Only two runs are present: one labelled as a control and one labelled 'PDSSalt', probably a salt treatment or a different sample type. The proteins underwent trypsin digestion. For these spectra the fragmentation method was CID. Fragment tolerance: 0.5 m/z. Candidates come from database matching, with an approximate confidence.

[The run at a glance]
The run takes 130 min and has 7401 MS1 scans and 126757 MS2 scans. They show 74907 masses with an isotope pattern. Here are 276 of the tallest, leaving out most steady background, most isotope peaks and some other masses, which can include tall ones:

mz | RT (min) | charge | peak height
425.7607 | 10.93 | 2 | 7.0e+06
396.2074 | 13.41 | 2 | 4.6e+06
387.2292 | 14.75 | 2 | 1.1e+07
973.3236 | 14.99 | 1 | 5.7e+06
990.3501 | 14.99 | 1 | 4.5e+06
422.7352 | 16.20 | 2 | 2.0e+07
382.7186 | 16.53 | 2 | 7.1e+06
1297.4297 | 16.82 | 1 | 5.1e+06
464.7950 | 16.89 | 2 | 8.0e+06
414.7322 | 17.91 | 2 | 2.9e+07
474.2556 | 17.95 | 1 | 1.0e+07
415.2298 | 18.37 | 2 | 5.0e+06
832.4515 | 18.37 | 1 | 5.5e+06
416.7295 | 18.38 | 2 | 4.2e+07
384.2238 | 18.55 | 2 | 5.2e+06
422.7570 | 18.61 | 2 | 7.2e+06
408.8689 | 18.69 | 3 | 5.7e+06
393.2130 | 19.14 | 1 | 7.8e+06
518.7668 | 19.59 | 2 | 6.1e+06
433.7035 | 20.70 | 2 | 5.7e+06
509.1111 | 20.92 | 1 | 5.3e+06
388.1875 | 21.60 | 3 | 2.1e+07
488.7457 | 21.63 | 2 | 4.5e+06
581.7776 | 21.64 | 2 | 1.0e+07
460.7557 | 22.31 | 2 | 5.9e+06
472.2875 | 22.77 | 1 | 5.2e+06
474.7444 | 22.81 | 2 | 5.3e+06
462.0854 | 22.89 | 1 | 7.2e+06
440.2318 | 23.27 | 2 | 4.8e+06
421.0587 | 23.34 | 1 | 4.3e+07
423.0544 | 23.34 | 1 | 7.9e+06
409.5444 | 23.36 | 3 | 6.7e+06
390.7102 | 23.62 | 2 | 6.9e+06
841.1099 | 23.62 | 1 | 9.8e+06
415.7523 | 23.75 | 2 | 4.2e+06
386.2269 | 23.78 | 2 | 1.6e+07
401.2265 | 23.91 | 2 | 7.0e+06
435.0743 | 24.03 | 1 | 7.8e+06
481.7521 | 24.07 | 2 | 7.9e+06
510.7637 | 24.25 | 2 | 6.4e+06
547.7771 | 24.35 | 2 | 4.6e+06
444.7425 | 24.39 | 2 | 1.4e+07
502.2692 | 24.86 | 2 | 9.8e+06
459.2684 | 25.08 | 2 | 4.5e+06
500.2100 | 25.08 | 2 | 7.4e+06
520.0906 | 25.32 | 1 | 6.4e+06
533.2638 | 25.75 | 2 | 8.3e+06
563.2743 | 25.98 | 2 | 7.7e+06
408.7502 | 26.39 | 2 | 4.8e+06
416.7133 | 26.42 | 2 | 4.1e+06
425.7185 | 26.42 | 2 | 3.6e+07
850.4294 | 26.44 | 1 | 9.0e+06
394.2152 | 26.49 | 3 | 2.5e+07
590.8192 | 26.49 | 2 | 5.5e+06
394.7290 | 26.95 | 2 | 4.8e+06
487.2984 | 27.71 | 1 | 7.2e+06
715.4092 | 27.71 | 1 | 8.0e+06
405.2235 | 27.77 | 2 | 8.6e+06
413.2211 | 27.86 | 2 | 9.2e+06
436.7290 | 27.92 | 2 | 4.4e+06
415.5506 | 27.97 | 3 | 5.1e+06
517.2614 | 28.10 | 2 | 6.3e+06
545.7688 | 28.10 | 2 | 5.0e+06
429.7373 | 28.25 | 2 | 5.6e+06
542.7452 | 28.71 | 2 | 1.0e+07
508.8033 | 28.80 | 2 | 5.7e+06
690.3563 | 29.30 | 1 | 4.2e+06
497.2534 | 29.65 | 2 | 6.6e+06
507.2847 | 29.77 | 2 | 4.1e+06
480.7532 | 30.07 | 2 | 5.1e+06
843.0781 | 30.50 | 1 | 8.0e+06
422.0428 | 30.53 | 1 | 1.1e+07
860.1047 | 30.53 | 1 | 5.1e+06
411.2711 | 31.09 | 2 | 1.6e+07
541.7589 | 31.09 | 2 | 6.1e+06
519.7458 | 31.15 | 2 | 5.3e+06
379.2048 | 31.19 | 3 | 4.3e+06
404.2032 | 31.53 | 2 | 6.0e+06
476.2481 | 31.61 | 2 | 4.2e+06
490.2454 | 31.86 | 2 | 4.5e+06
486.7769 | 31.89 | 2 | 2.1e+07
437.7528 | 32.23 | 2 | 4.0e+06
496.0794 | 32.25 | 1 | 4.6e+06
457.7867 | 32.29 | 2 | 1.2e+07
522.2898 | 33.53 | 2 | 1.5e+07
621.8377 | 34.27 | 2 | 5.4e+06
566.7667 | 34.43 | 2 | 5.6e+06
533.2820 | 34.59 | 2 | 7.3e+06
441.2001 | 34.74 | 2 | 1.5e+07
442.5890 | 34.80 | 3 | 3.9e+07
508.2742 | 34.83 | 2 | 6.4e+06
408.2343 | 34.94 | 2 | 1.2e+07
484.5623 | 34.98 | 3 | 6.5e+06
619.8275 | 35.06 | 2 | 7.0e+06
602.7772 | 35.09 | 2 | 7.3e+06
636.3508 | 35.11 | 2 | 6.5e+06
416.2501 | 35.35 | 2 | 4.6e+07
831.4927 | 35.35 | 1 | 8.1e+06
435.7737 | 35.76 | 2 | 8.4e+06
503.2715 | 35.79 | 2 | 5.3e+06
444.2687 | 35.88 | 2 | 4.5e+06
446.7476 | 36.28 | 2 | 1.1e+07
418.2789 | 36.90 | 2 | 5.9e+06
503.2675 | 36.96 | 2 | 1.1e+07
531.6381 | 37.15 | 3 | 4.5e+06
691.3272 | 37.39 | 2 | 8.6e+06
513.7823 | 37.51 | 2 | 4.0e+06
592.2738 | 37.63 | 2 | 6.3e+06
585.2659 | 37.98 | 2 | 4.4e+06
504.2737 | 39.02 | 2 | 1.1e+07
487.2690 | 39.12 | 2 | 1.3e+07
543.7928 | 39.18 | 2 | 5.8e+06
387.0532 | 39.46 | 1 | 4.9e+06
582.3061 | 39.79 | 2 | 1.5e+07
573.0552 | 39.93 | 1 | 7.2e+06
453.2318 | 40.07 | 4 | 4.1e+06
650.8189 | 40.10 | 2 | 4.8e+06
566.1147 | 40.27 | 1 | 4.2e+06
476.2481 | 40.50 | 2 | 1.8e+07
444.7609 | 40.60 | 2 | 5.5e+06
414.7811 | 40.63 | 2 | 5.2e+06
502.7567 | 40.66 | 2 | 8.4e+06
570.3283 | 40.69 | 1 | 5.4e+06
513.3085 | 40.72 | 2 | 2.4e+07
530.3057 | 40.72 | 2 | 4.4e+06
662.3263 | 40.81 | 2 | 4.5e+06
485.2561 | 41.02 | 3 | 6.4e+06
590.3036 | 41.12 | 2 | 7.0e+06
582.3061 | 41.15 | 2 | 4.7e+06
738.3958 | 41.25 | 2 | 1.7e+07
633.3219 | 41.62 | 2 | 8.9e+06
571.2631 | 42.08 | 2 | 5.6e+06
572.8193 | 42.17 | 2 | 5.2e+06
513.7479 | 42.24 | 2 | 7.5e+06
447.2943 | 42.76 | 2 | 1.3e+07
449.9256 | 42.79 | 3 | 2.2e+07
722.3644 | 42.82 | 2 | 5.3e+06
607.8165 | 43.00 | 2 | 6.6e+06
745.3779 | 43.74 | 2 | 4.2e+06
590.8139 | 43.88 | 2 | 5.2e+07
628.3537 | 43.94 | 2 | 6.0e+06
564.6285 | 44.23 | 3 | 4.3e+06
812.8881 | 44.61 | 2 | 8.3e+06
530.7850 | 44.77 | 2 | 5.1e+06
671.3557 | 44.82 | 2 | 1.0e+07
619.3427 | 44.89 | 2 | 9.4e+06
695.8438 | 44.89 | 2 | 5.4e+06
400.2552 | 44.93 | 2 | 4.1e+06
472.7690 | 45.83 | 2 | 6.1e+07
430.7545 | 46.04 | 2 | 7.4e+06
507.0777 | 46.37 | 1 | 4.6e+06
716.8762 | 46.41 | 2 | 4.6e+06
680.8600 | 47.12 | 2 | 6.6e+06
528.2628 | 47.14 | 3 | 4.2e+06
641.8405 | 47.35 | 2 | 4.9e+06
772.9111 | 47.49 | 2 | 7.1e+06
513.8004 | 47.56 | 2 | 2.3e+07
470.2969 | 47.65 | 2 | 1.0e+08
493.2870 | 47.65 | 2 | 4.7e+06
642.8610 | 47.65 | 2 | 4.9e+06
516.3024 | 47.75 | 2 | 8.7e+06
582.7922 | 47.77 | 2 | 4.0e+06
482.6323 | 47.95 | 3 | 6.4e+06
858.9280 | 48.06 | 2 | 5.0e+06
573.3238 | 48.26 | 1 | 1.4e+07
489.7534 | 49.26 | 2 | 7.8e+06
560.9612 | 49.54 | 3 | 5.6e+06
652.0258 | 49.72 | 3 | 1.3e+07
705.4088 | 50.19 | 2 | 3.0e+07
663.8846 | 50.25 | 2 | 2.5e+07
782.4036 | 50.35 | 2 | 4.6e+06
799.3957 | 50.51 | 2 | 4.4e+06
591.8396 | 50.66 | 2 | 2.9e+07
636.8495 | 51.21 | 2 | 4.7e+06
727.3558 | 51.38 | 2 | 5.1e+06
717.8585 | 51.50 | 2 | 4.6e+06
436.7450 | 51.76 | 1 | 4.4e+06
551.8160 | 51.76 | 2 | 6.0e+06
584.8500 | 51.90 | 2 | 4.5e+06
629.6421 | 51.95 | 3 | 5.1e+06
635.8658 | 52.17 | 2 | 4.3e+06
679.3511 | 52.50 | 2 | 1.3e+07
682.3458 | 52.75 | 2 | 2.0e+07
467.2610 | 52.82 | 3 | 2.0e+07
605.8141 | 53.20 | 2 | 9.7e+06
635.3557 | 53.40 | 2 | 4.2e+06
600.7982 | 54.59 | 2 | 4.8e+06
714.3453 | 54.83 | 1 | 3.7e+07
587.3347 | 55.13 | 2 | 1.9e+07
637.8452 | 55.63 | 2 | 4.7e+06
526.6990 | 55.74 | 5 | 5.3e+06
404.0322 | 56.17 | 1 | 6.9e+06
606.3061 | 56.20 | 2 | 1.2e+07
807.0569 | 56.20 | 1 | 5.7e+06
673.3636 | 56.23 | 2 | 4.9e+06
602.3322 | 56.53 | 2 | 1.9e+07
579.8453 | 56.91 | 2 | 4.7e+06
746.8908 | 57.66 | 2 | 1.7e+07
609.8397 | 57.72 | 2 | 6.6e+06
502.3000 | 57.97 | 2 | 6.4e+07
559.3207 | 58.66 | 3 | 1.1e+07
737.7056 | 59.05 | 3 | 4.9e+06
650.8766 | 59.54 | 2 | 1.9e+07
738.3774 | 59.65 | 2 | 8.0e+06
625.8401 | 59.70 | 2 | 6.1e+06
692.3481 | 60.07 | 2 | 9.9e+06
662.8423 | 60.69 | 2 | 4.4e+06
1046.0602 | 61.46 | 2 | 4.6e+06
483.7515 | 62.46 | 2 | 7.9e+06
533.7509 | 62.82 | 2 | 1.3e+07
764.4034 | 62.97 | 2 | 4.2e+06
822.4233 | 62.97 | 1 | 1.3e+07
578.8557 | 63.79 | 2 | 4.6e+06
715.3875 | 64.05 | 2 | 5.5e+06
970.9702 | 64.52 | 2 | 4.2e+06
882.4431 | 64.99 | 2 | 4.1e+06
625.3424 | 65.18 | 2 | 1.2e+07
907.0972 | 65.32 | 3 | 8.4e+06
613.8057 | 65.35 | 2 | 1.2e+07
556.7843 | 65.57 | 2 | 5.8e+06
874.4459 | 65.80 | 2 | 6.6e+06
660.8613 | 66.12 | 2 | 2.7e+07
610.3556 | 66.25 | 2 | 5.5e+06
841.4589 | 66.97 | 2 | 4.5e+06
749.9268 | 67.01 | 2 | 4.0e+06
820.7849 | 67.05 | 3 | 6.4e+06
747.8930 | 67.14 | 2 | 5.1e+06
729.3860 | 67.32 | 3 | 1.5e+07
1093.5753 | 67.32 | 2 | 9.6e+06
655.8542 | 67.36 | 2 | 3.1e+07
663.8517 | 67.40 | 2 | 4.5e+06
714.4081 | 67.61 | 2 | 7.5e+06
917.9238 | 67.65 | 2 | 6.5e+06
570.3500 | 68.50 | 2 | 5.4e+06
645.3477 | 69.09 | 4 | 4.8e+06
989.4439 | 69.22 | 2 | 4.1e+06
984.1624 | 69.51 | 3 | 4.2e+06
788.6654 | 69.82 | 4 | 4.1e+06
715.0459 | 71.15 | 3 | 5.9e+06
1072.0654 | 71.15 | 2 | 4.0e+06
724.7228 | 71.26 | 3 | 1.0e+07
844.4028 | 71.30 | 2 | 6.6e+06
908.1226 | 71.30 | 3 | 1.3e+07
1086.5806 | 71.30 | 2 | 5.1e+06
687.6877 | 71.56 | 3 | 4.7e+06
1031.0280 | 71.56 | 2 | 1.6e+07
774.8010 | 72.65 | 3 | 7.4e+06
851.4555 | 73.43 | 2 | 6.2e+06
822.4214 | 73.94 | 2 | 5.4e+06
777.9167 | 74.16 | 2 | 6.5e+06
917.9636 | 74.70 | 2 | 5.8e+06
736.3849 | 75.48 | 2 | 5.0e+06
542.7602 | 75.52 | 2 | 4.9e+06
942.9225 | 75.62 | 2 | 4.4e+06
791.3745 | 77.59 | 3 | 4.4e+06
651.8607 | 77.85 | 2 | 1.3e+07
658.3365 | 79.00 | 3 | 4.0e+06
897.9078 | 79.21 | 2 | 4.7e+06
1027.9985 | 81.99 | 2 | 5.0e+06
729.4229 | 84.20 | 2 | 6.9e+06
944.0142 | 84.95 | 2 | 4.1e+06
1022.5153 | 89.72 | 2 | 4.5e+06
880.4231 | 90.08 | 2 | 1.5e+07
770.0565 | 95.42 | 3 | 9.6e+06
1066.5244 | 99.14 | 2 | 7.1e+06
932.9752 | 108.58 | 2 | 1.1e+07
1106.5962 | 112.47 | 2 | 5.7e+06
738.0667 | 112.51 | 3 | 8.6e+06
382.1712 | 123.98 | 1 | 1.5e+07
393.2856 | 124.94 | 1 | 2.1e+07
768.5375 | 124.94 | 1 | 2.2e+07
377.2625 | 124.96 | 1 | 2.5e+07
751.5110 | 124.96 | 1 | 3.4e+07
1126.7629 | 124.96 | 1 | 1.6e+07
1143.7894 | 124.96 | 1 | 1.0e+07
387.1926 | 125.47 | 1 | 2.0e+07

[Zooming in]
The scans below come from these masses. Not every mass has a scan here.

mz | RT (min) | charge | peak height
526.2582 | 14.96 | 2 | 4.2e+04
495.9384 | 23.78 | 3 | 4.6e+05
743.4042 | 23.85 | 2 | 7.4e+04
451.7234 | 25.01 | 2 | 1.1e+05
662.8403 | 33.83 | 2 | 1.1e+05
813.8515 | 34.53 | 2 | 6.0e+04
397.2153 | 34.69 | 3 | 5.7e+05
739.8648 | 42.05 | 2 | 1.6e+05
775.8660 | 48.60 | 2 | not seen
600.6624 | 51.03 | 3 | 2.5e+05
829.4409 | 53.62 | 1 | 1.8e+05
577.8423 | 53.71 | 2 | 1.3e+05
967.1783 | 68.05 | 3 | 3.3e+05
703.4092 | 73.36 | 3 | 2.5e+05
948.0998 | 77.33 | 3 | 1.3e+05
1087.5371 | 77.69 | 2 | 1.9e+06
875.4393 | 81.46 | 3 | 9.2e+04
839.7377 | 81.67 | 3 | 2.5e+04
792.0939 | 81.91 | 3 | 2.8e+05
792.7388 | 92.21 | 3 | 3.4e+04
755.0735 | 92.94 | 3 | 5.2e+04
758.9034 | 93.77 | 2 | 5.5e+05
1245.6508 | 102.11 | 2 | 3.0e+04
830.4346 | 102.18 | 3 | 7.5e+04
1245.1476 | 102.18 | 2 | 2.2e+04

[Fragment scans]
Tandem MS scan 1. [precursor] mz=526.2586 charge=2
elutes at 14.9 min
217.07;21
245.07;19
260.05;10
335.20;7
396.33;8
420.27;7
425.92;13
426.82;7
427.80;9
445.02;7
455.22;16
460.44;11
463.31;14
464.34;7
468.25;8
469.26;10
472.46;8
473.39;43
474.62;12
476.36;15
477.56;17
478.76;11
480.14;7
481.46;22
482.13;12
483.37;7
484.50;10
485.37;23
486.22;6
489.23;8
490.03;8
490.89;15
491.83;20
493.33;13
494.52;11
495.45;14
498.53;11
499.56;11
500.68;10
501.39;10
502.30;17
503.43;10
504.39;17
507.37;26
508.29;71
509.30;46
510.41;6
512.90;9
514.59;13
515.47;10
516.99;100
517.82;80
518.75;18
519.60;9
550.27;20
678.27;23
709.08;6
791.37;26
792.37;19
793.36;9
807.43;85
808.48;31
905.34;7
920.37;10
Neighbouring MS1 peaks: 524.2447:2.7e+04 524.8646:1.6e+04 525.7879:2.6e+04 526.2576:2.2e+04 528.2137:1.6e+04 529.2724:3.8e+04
Peak annotations:
- 335.20: y3 +TSK
- 463.31: y4 +Q
- 550.27: y5 +S
- 678.27: y6 +Q
- 807.43: y7 +E
- 920.37: y8 +L
- 245.07: b2 +ML
- 502.30: b4 +EQ
- 905.34: b8
- 217.07: a2 or y2-17
- 516.99: precursor-18(2+)
- 808.48: y7+i
Candidate sequences:
- MLEQSQTSK [95%]

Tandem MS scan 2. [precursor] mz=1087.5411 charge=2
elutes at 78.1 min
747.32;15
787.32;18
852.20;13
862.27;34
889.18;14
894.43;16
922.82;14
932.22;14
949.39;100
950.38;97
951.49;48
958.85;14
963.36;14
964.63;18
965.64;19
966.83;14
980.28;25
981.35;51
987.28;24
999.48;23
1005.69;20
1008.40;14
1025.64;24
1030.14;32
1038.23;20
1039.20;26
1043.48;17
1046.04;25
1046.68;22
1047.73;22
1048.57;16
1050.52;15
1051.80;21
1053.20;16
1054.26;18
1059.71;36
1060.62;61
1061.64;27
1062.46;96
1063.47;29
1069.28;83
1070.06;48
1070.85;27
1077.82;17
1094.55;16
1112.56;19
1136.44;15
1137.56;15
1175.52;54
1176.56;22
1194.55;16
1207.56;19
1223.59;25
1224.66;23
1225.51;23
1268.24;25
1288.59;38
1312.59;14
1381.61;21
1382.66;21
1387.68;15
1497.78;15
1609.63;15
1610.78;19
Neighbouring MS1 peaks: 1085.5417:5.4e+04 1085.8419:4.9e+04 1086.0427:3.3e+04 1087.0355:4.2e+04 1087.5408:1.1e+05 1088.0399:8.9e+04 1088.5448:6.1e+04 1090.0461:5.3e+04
Peak annotations:
- 747.32: y7
- 862.27: y8 +D
- 949.39: y9 +S
- 1062.46: y10 +L
- 1175.52: y11 +L
- 1288.59: y12 +L
- 1387.68: y13 +V
- 894.43: y17(2+)
- 787.32: b8
- 999.48: b10 +VL
- 1112.56: b11 +L
- 1312.59: b13 +LS
- 981.35: b10-18
- 1094.55: b11-18
- 1207.56: b12-18
- 1063.47: y10+i
- 1176.56: y11+i
Candidate sequences:
- ESLGVGDEVLLLSDGN[Deamidated]GELTR [80%]

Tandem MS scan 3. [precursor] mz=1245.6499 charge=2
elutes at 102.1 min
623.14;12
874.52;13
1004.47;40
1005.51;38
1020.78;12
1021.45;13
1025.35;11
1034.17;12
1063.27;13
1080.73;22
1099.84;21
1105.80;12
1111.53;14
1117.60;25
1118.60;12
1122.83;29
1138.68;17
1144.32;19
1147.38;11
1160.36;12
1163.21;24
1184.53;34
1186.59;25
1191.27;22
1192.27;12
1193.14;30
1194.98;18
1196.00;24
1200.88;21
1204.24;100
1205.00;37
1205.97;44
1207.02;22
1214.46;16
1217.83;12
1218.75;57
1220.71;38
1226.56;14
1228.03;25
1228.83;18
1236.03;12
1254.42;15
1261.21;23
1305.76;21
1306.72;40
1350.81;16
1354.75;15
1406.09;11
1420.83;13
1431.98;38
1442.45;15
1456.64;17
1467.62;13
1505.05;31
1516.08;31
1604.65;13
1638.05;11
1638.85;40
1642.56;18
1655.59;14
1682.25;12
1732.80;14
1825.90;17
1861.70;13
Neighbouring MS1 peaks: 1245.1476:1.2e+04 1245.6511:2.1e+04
Peak annotations:
- 1004.47: y9
- 1117.60: y10 +L
- 1305.76: y12 +TS
- 1732.80: y15 +QWI
- 1184.53: b11
- 1467.62: b14-18
- 1825.90: b17-17
- 1186.59: y11-18 or y22-18(2+)
- 1236.03: precursor-18(2+)
- 1118.60: y10+i
Candidate sequences:
- VGAEASLEQWITSLPFITVGENK at M+1 [90%]

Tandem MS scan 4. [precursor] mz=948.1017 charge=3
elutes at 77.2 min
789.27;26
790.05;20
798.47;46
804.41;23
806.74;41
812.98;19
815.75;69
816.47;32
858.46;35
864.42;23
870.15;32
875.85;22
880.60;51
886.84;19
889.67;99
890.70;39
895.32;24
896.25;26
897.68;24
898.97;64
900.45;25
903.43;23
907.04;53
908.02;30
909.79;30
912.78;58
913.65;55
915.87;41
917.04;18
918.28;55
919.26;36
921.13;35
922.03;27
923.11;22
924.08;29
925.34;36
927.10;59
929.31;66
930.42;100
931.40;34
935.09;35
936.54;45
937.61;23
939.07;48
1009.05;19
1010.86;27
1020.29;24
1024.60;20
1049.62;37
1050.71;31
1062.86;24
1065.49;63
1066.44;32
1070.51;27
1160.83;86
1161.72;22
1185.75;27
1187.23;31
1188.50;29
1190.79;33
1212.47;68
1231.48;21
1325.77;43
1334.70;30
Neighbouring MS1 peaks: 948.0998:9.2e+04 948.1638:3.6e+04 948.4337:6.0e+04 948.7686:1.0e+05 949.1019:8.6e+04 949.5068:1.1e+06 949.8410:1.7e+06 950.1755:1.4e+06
Peak annotations: no ion series assigned
Candidate sequences: none found

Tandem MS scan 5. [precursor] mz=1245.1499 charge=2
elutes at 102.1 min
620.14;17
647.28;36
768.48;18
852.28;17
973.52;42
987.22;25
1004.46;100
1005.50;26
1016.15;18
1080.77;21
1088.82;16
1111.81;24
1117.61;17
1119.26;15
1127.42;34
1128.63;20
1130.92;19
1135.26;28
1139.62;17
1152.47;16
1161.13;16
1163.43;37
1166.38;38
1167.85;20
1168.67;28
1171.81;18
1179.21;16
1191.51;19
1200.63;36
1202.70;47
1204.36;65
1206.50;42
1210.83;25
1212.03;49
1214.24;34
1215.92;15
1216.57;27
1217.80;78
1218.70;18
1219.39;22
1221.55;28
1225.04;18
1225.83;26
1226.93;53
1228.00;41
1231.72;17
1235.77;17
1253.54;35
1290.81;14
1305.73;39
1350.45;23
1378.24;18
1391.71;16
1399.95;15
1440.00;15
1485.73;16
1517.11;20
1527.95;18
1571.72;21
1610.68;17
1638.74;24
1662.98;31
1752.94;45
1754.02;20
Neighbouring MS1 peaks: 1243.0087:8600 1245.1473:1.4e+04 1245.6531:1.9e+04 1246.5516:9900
Peak annotations:
- 647.28: y6
- 1004.46: y9 +PFI
- 1117.61: y10 +L
- 1204.36: y11 +S
- 1305.73: y12 +T
- 1485.73: b14
- 1005.50: y9+i
Candidate sequences:
- VGAEASLEQWITSLPFITVGENK [60%]

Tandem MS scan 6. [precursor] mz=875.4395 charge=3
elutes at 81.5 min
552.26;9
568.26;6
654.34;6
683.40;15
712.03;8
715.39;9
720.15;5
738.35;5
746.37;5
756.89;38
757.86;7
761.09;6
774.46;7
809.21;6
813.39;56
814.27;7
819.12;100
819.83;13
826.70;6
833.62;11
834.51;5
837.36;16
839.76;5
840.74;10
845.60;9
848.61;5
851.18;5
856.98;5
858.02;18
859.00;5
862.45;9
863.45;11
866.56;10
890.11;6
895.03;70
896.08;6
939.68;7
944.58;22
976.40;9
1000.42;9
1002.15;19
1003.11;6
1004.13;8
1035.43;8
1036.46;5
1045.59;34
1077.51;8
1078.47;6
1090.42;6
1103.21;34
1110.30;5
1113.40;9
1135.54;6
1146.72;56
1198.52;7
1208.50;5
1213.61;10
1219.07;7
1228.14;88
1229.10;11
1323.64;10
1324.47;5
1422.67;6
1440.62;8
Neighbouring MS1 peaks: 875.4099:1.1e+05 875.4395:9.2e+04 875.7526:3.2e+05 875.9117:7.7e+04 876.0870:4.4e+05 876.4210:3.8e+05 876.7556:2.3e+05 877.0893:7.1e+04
Peak annotations: no ion series assigned
Candidate sequences: unknown

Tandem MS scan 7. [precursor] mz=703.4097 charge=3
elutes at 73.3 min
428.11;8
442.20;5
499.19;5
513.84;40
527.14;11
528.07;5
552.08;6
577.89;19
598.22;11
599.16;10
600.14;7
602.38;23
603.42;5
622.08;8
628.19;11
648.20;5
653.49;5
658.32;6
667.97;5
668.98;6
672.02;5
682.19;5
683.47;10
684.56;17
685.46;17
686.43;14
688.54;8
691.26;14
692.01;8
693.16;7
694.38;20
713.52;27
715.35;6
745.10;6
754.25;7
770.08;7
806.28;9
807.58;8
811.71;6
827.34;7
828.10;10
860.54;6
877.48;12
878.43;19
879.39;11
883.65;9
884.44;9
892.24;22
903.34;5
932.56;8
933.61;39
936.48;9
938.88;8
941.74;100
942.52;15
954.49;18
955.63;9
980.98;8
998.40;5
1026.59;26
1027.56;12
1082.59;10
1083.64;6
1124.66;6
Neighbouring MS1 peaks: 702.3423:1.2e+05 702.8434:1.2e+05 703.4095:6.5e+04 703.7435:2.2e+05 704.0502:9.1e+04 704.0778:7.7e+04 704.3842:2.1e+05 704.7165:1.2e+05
Peak annotations:
- 442.20: y4
- 602.38: y5 +C[Carbamidomethyl]
- 715.35: y6 +L
- 1026.59: y9 +PTI
- 577.89: y10(2+) +K
- 713.52: y13(2+) +GTL
- 770.08: y14(2+) +I
- 827.34: y15(2+) +D
- 892.24: y16(2+) +E
- 941.74: y17(2+) +V
- 628.19: y17(3+)
- 683.47: b6
- 954.49: b9 +GTL
- 1082.59: b10 +K
- 936.48: b9-18
- 513.84: y9(2+) or y14(3+)
- 603.42: y5+i
- 955.63: b9+i
- 1027.56: y9+i
- 1083.64: b10+i
Candidate sequences:
- LLVEDIGTLKPTILC[Carbamidomethyl]AVPR [99%]

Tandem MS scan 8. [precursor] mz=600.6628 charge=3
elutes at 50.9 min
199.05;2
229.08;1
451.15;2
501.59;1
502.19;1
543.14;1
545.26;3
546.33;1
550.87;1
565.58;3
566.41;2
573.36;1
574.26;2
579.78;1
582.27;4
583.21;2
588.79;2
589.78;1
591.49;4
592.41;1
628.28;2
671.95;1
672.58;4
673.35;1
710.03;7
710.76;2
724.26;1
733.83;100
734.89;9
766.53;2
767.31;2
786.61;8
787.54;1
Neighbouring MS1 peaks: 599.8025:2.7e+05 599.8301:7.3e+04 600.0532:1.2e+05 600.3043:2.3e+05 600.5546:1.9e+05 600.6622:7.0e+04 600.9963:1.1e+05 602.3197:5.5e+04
Peak annotations:
- 545.26: y5
- 733.83: b13(2+)
- 546.33: y5+i
Candidate sequences:
- VEVDKDLQSLQPLSTK [90%]

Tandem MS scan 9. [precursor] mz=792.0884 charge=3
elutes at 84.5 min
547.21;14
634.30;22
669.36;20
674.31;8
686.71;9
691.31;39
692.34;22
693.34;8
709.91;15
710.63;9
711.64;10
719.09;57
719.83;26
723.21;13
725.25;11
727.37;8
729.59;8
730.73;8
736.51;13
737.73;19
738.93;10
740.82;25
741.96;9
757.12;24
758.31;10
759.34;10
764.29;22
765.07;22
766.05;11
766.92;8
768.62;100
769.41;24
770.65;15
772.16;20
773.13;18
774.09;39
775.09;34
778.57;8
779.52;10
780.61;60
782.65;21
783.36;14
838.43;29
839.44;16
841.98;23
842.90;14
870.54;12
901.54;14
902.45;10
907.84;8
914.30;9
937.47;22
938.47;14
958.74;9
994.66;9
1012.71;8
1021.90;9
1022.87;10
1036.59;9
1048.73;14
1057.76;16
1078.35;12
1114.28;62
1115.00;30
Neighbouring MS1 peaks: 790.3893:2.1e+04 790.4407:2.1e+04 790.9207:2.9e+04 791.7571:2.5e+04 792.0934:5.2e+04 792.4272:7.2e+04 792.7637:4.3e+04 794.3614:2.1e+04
Peak annotations:
- 547.21: y5
- 634.30: y6 +S
- 691.31: y7 +G
- 838.43: y8 +F
- 937.47: y9 +V
- 1036.59: y10 +V
- 669.36: b13(2+)
- 719.09: b14(2+) +V
- 768.62: b15(2+) +V
- 841.98: b16(2+) +F
- 870.54: b17(2+) +G
- 1114.28: b22(2+)
- 1057.76: b21(2+) or y20-18(2+)
- 692.34: y7+i
- 839.44: y8+i
- 938.47: y9+i
Candidate sequences:
- GIALNLENENVGIVVFGSDTAIK at M+1 [35%]
- GIALNLEN[Deamidated]ENVGIVVFGSDTAIK [20%]
- GIALNLENEN[Deamidated]VGIVVFGSDTAIK [15%]

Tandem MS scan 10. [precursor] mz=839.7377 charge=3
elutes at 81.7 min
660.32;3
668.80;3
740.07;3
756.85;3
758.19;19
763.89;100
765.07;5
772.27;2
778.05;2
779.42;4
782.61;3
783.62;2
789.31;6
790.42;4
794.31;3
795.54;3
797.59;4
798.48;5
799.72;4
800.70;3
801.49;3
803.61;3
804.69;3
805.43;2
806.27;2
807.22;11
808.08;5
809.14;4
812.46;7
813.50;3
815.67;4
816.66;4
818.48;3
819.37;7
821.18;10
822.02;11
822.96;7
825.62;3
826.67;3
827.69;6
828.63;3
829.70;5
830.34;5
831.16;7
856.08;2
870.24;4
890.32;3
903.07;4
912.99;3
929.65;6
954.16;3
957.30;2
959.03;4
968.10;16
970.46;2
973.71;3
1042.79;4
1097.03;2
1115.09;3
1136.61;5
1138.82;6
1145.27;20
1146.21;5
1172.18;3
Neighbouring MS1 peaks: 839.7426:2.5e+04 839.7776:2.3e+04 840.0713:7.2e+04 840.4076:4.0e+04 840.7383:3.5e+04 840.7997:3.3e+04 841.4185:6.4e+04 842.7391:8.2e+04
Peak annotations:
- 807.22: y6
- 1145.27: y18(2+)
- 763.89: y18(3+)
- 758.19: y18-17(3+) or y18-18(3+)
- 808.08: y6+i
Candidate sequences:
- DIPVC[Carbamidomethyl]QPFHLELNFFNQENR [50%]

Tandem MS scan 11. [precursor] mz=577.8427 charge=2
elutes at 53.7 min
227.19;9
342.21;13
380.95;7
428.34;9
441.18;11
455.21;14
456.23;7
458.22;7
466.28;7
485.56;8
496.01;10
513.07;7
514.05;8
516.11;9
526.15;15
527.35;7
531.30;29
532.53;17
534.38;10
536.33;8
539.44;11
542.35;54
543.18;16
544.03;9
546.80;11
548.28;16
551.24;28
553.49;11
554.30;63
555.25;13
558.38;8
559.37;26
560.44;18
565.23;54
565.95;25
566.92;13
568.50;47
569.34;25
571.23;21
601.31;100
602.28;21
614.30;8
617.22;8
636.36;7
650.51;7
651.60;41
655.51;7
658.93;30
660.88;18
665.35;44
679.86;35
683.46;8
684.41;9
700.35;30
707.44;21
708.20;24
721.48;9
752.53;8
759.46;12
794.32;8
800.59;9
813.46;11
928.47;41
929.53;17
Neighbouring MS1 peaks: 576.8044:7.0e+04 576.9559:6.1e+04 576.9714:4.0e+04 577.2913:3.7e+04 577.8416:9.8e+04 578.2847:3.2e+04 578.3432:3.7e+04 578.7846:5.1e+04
Peak annotations:
- 601.31: y6
- 700.35: y7 +V
- 813.46: y8 +L
- 928.47: y9 +D
- 227.19: b2 +LL
- 342.21: b3 +D
- 455.21: b4 +L
- 554.30: b5 +V
- 683.46: y7-17
- 536.33: b5-18
- 568.50: precursor-18(2+)
- 555.25: b5+i
- 602.28: y6+i
- 929.53: y9+i
Candidate sequences:
- LLDLVPVSGNK [98%]

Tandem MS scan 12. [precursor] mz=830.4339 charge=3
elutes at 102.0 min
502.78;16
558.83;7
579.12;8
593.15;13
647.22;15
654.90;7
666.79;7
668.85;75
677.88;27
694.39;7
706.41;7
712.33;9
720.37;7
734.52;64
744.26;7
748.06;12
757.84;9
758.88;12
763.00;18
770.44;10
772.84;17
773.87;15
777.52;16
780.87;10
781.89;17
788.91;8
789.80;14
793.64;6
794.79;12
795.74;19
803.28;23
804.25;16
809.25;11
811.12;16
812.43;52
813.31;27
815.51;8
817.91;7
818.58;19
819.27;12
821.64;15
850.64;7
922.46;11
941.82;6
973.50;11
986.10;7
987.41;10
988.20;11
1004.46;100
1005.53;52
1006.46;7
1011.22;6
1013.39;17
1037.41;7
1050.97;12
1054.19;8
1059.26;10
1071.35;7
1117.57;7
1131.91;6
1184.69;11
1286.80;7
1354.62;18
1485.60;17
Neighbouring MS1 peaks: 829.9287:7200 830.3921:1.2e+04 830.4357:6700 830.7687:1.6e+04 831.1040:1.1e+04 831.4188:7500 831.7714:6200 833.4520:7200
Peak annotations:
- 647.22: y6
- 1004.46: y9 +PFI
- 502.78: y9(2+)
- 1117.57: y10 +L
- 803.28: y14(2+)
- 988.20: y17(2+) +LEQ
- 1071.35: b10
- 1184.69: b11 +I
- 593.15: b11(2+)
- 1485.60: b14 +TSL
- 1050.97: b20(2+)
- 987.41: y9-17
- 1354.62: b13-18
- 677.88: b13-18(2+)
- 734.52: b14-18(2+)
- 922.46: y16-18(2+) or b17(2+)
- 1005.53: y9+i
Candidate sequences:
- VGAEASLEQWITSLPFITVGENK [90%]

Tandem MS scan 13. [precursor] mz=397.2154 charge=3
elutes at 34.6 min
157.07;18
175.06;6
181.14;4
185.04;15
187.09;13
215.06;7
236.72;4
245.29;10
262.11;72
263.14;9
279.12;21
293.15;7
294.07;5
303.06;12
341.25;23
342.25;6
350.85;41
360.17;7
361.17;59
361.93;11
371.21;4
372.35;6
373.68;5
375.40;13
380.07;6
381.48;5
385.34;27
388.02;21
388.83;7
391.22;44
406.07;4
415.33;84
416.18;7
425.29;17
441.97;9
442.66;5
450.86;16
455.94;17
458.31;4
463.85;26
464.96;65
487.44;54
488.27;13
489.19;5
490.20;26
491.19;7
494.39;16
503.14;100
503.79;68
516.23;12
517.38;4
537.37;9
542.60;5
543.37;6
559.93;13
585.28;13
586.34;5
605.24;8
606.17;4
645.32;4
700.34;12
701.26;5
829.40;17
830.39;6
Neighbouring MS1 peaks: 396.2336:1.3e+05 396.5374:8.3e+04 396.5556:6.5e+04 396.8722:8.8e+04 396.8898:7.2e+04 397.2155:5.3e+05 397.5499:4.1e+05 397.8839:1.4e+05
Peak annotations:
- 175.06: y1 +R
- 262.11: y2 +S
- 361.17: y3 +V
- 181.14: y3(2+)
- 490.20: y4 +E
- 605.24: y5 +D
- 303.06: y5(2+)
- 425.29: y7(2+) +PF
- 503.14: y8(2+) +R
- 559.93: y9(2+) +L
- 185.04: b2 +AL
- 341.25: b3 +R
- 585.28: b5 +PF
- 293.15: b5(2+)
- 700.34: b6 +D
- 350.85: b6(2+)
- 829.40: b7 +E
- 415.33: b7(2+)
- 464.96: b8(2+) +V
- 494.39: y8-18(2+)
- 455.94: b8-18(2+)
- 157.07: a2 or y1-18
- 391.22: precursor-18(3+)
- 491.19: y4+i
- 586.34: b5+i
- 606.17: y5+i
- 701.26: b6+i
- 830.39: b7+i
Candidate sequences:
- ALRPFDEVSR [99%]

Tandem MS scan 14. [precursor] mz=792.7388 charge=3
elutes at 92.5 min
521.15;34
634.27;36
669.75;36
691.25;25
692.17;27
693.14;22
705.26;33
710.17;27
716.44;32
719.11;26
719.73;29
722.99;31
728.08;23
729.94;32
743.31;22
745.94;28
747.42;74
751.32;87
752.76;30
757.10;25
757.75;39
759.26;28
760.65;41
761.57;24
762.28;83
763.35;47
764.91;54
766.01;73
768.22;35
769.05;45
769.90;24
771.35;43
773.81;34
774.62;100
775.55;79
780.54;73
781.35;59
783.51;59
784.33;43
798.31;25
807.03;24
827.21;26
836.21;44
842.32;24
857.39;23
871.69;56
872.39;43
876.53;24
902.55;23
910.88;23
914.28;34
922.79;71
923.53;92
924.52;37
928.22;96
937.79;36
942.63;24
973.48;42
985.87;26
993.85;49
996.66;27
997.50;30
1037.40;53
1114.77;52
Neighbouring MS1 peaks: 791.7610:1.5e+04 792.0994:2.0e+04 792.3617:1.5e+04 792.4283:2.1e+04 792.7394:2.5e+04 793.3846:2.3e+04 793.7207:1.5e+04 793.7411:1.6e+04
Peak annotations:
- 521.15: y4
- 634.27: y5 +L
- 705.26: y6 +A
- 762.28: y7 +G
- 751.32: b15(2+)
- 836.21: b17(2+) +LG
- 871.69: b18(2+) +A
- 928.22: b19(2+) +L
- 993.85: b20(2+) +M
- 1037.40: b21(2+) +S
- 857.39: y8-18
- 763.35: y7+i
Candidate sequences:
- NSGQVDTVISQAQATLGALMSQR at M+1 [60%]

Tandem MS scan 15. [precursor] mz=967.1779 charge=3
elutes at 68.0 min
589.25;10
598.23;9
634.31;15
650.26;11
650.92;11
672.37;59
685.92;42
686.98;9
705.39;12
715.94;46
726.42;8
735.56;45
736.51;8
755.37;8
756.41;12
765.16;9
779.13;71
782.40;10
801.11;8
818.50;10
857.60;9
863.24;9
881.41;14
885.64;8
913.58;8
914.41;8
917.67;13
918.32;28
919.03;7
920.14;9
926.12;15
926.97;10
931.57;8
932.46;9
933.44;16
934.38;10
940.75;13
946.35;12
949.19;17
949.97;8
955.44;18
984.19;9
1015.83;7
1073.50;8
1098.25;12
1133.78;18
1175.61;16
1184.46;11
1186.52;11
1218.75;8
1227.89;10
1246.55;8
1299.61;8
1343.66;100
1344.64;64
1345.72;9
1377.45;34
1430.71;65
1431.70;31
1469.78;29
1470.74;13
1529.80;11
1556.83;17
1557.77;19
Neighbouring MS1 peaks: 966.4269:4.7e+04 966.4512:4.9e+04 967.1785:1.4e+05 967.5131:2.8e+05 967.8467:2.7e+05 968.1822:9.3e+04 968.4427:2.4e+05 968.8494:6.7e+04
Peak annotations:
- 634.31: y6
- 705.39: y7 +A
- 818.50: y8 +L
- 933.44: y9 +D
- 1175.61: y11 +NQ
- 1246.55: y12 +A
- 1343.66: y13 +P
- 672.37: y13(2+)
- 1430.71: y14 +S
- 715.94: y14(2+)
- 1529.80: y15 +V
- 801.11: y16(2+) +A
- 857.60: y17(2+) +L
- 914.41: y18(2+) +I
- 589.25: b5
- 1073.50: b9
- 1186.52: b10 +I
- 1299.61: b11 +L
- 650.26: b11(2+)
- 685.92: b12(2+) +A
- 1469.78: b13 +V
- 735.56: b13(2+)
- 1556.83: b14 +S
- 779.13: b14(2+)
- 863.24: b16(2+) +PA
- 920.14: b17(2+) +N
- 984.19: b18(2+) +Q
- 1098.25: b20(2+) +DL
- 1133.78: b21(2+) +A
- 1227.89: b23(2+) +TS
- 1377.45: b26(2+) +DAI
- 782.40: b7-18
- 726.42: b13-18(2+)
- 1218.75: b23-18(2+)
- 932.46: a8
- 934.38: y9+i
- 1344.64: y13+i
- 1431.70: y14+i
- 1470.74: b13+i
- 1557.77: b14+i
Candidate sequences:
- AFIEKPNC[Carbamidomethyl]IILAVSPANQDLATSDAIK [99%]

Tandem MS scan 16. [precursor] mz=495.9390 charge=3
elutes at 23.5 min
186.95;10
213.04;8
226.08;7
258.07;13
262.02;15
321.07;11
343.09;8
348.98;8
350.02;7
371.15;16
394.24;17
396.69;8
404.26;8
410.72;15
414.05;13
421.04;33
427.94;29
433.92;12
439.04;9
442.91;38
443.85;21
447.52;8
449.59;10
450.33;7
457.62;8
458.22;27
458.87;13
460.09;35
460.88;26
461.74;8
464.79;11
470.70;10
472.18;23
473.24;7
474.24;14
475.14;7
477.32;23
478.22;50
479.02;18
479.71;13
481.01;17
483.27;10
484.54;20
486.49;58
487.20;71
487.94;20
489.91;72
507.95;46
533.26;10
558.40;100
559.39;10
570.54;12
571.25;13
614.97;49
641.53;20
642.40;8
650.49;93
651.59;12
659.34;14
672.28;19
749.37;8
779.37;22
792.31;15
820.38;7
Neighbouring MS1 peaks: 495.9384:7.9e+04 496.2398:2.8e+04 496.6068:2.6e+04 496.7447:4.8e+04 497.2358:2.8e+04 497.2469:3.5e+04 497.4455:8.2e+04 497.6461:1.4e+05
Peak annotations:
- 404.26: y3 +QTR
- 659.34: y6 +PGT
- 394.24: y7(2+) +K
- 458.22: y8(2+) +Q
- 507.95: y9(2+) +V
- 558.40: y10(2+) +T
- 614.97: y11(2+) +L
- 650.49: y12(2+) +A
- 186.95: b2 +GE
- 258.07: b3 +A
- 371.15: b4 +L
- 472.18: b5 +T
- 571.25: b6 +V
- 489.91: precursor-18(3+)
- 473.24: b5+i
Candidate sequences:
- GEALTVQKPGTQTR [95%]

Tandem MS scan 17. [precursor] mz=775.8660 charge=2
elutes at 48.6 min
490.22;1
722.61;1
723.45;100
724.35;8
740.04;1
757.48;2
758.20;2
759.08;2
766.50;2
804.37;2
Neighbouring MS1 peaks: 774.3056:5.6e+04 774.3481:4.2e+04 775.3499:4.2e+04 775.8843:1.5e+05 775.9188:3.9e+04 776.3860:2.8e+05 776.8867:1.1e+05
Peak annotations:
- 490.22: y5
Candidate sequences:
- EAC[Carbamidomethyl]WTVSNITAGNK [60%]

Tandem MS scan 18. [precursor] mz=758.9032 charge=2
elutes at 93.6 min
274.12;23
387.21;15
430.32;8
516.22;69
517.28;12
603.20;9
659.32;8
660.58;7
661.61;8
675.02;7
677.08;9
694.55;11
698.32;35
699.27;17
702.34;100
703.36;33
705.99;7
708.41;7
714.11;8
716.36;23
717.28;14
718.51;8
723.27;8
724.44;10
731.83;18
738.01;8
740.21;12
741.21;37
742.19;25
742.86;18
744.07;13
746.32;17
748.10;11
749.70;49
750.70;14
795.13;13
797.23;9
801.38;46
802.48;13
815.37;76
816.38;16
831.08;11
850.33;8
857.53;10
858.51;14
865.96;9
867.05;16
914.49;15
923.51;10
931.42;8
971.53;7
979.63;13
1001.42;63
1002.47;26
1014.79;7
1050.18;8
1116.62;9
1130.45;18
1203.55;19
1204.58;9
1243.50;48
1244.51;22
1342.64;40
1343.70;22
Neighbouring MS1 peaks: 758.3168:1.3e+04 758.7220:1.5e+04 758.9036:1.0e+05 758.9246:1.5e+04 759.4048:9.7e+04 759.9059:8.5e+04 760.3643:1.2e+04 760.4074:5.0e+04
Peak annotations:
- 274.12: y2 +VR
- 387.21: y3 +L
- 516.22: y4 +E
- 702.34: y5 +W
- 801.38: y6 +V
- 914.49: y7 +L
- 1116.62: y9 +DS
- 1203.55: y10 +S
- 603.20: b6
- 716.36: b7 +L
- 815.37: b8 +V
- 1130.45: b10 +WE
- 1243.50: b11 +L
- 1342.64: b12 +V
- 698.32: b7-18
- 1001.42: y8 or b9
- 749.70: precursor-18(2+)
- 517.28: y4+i
- 699.27: b7-18+i
- 703.36: y5+i
- 802.48: y6+i
- 816.38: b8+i
- 1204.58: y10+i
- 1244.51: b11+i
- 1343.70: b12+i
Candidate sequences:
- [Acetyl]-ATVSDSLVWELVR [99%]

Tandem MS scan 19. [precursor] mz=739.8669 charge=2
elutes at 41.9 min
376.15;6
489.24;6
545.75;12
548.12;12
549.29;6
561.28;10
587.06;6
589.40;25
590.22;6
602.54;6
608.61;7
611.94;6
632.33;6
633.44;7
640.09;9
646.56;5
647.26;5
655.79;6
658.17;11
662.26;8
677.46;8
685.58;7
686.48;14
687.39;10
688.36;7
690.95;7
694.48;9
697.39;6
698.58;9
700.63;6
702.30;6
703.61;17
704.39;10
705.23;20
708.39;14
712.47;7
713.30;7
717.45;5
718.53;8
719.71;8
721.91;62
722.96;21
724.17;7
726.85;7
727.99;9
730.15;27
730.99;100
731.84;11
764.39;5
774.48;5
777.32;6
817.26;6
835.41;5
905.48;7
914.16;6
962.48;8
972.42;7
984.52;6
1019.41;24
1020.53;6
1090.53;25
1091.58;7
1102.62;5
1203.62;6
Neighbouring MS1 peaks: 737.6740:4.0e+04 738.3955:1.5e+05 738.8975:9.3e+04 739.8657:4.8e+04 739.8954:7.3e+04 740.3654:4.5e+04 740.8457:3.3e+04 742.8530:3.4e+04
Peak annotations:
- 561.28: y5
- 662.26: y6 +T
- 777.32: y7 +D
- 905.48: y8 +Q
- 962.48: y9 +G
- 1019.41: y10 +G
- 1090.53: y11 +A
- 545.75: y11(2+)
- 1203.62: y12 +I
- 702.30: b7
- 817.26: b8 +D
- 489.24: a5
- 730.99: precursor-18(2+)
- 1020.53: y10+i
- 1091.58: y11+i
Candidate sequences:
- QFIAGGQDTSELGR [99%]

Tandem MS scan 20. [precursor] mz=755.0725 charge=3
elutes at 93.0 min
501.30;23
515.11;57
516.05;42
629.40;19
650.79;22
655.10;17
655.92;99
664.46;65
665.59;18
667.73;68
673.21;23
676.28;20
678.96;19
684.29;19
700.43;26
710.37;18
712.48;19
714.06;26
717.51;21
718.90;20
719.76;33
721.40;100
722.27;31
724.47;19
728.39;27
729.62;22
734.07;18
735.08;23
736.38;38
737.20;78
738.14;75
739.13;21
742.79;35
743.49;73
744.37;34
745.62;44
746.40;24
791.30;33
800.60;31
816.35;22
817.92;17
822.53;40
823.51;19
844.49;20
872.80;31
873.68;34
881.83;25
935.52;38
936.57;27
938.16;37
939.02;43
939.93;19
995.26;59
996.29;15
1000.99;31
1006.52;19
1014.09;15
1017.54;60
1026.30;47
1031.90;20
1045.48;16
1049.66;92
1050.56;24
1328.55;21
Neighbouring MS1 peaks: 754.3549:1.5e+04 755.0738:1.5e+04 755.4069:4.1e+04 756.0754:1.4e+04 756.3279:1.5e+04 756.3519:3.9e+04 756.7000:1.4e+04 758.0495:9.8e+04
Peak annotations:
- 501.30: y4
- 664.46: y5 +Y
- 822.53: y7 +AS
- 935.52: y8 +L
- 1006.52: y9 +A
- 1026.30: y18(2+)
- 1328.55: b12
- 721.40: b13(2+) +L
- 800.60: b15(2+) +AS
- 995.26: b18(2+) +YLL
- 655.92: b12-18(2+)
- 712.48: b13-18(2+)
- 629.40: b11(2+) or a6
- 665.59: y5+i
- 823.51: y7+i
- 936.57: y8+i
Candidate sequences:
- LVIDESEEIQTALASYLLQK [90%]

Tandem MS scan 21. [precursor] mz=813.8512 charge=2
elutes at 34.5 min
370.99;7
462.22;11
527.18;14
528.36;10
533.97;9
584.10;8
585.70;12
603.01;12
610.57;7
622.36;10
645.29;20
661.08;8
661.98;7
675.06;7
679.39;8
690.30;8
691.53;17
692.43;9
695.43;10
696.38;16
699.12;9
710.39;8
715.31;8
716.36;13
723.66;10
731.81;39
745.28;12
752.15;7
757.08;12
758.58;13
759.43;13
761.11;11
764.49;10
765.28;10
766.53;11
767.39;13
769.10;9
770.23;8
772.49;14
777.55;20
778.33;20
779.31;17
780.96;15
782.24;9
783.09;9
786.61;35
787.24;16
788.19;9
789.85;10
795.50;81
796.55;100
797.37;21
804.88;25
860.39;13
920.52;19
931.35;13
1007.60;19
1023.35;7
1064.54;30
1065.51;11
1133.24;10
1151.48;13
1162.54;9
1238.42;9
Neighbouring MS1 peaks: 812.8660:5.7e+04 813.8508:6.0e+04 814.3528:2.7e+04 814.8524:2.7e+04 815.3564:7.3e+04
Peak annotations:
- 462.22: y4
- 920.52: y8
- 1007.60: y9 +S
- 1064.54: y10 +G
- 1151.48: y11 +S
- 1238.42: y12 +S
- 370.99: b4-18
- 804.88: precursor-18(2+)
- 1065.51: y10+i
Candidate sequences:
- EDSGSSGSTEDLDLSK [90%]

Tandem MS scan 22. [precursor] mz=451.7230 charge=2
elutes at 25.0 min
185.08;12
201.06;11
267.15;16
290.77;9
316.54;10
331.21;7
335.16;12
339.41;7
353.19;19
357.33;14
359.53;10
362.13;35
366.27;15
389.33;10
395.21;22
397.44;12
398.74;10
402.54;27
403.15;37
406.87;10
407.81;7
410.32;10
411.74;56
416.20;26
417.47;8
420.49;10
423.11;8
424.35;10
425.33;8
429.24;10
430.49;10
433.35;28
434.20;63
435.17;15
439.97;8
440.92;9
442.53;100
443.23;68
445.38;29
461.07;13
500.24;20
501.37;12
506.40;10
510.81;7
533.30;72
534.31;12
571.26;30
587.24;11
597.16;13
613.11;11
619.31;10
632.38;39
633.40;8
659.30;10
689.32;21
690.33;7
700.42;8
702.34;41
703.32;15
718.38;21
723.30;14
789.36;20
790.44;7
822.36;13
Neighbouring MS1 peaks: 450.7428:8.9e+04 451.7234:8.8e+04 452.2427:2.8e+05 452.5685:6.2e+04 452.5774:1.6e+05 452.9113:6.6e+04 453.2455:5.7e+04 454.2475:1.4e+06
Peak annotations:
- 587.24: y5
- 702.34: y6 +D
- 789.36: y7 +S
- 395.21: y7(2+)
- 201.06: b2 +IS
- 700.42: a7
- 403.15: b4 or y3
- 500.24: y4 or b5
- 442.53: precursor-18(2+)
- 703.32: y6+i
- 790.44: y7+i
Candidate sequences:
- ISDSPMPR [65%]

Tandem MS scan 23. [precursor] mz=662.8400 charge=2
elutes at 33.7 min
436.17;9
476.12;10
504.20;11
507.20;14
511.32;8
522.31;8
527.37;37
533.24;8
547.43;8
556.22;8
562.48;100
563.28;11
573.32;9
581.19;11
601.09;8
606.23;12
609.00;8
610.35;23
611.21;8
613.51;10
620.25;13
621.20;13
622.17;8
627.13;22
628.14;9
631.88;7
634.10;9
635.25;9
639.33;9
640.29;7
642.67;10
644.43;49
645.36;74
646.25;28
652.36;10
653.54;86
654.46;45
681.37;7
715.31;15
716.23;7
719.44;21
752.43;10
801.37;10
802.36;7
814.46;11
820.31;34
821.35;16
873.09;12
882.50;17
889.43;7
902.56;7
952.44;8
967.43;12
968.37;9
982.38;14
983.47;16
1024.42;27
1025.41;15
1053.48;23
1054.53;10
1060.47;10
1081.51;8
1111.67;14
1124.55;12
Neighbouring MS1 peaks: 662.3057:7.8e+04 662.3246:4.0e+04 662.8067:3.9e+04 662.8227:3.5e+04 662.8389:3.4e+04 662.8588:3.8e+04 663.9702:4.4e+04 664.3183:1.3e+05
Peak annotations:
- 573.32: y5
- 644.43: y6 +A
- 715.31: y7 +A
- 814.46: y8 +V
- 1053.48: y11 +PAA
- 527.37: y11(2+)
- 1124.55: y12 +A
- 511.32: b6
- 610.35: b7 +V
- 681.37: b8 +A
- 752.43: b9 +A
- 952.44: b11 +AE
- 1081.51: b12 +E
- 556.22: y5-17
- 653.54: precursor-18(2+)
- 611.21: b7+i
- 716.23: y7+i
- 1054.53: y11+i
Candidate sequences:
- AEAPAAVAAAEEPK [99%]

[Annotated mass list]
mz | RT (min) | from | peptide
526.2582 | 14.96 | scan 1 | MLEQSQTSK
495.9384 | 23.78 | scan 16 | GEALTVQKPGTQTR
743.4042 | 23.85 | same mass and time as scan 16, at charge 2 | GEALTVQKPGTQTR
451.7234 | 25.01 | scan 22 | ISDSPMPR (uncertain)
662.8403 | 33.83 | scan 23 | AEAPAAVAAAEEPK
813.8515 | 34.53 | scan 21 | EDSGSSGSTEDLDLSK
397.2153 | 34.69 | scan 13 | ALRPFDEVSR
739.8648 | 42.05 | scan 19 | QFIAGGQDTSELGR
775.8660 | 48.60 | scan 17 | EAC[Carbamidomethyl]WTVSNITAGNK (uncertain)
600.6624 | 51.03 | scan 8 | VEVDKDLQSLQPLSTK
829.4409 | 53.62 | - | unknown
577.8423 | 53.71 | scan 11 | LLDLVPVSGNK
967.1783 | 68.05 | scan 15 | AFIEKPNC[Carbamidomethyl]IILAVSPANQDLATSDAIK
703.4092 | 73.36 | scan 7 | LLVEDIGTLKPTILC[Carbamidomethyl]AVPR
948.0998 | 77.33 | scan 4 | unknown
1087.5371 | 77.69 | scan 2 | ESLGVGDEVLLLSDGN[Deamidated]GELTR (uncertain)
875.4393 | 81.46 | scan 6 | unknown
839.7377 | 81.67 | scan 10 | DIPVC[Carbamidomethyl]QPFHLELNFFNQENR (uncertain)
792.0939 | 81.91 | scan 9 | GIALNLENENVGIVVFGSDTAIK at M+1 (only a guess)
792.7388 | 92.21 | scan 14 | NSGQVDTVISQAQATLGALMSQR at M+1 (uncertain)
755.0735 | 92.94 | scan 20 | LVIDESEEIQTALASYLLQK
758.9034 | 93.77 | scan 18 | [Acetyl]-ATVSDSLVWELVR
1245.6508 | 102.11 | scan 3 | VGAEASLEQWITSLPFITVGENK at M+1
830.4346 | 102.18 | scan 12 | VGAEASLEQWITSLPFITVGENK
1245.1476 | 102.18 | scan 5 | VGAEASLEQWITSLPFITVGENK (uncertain)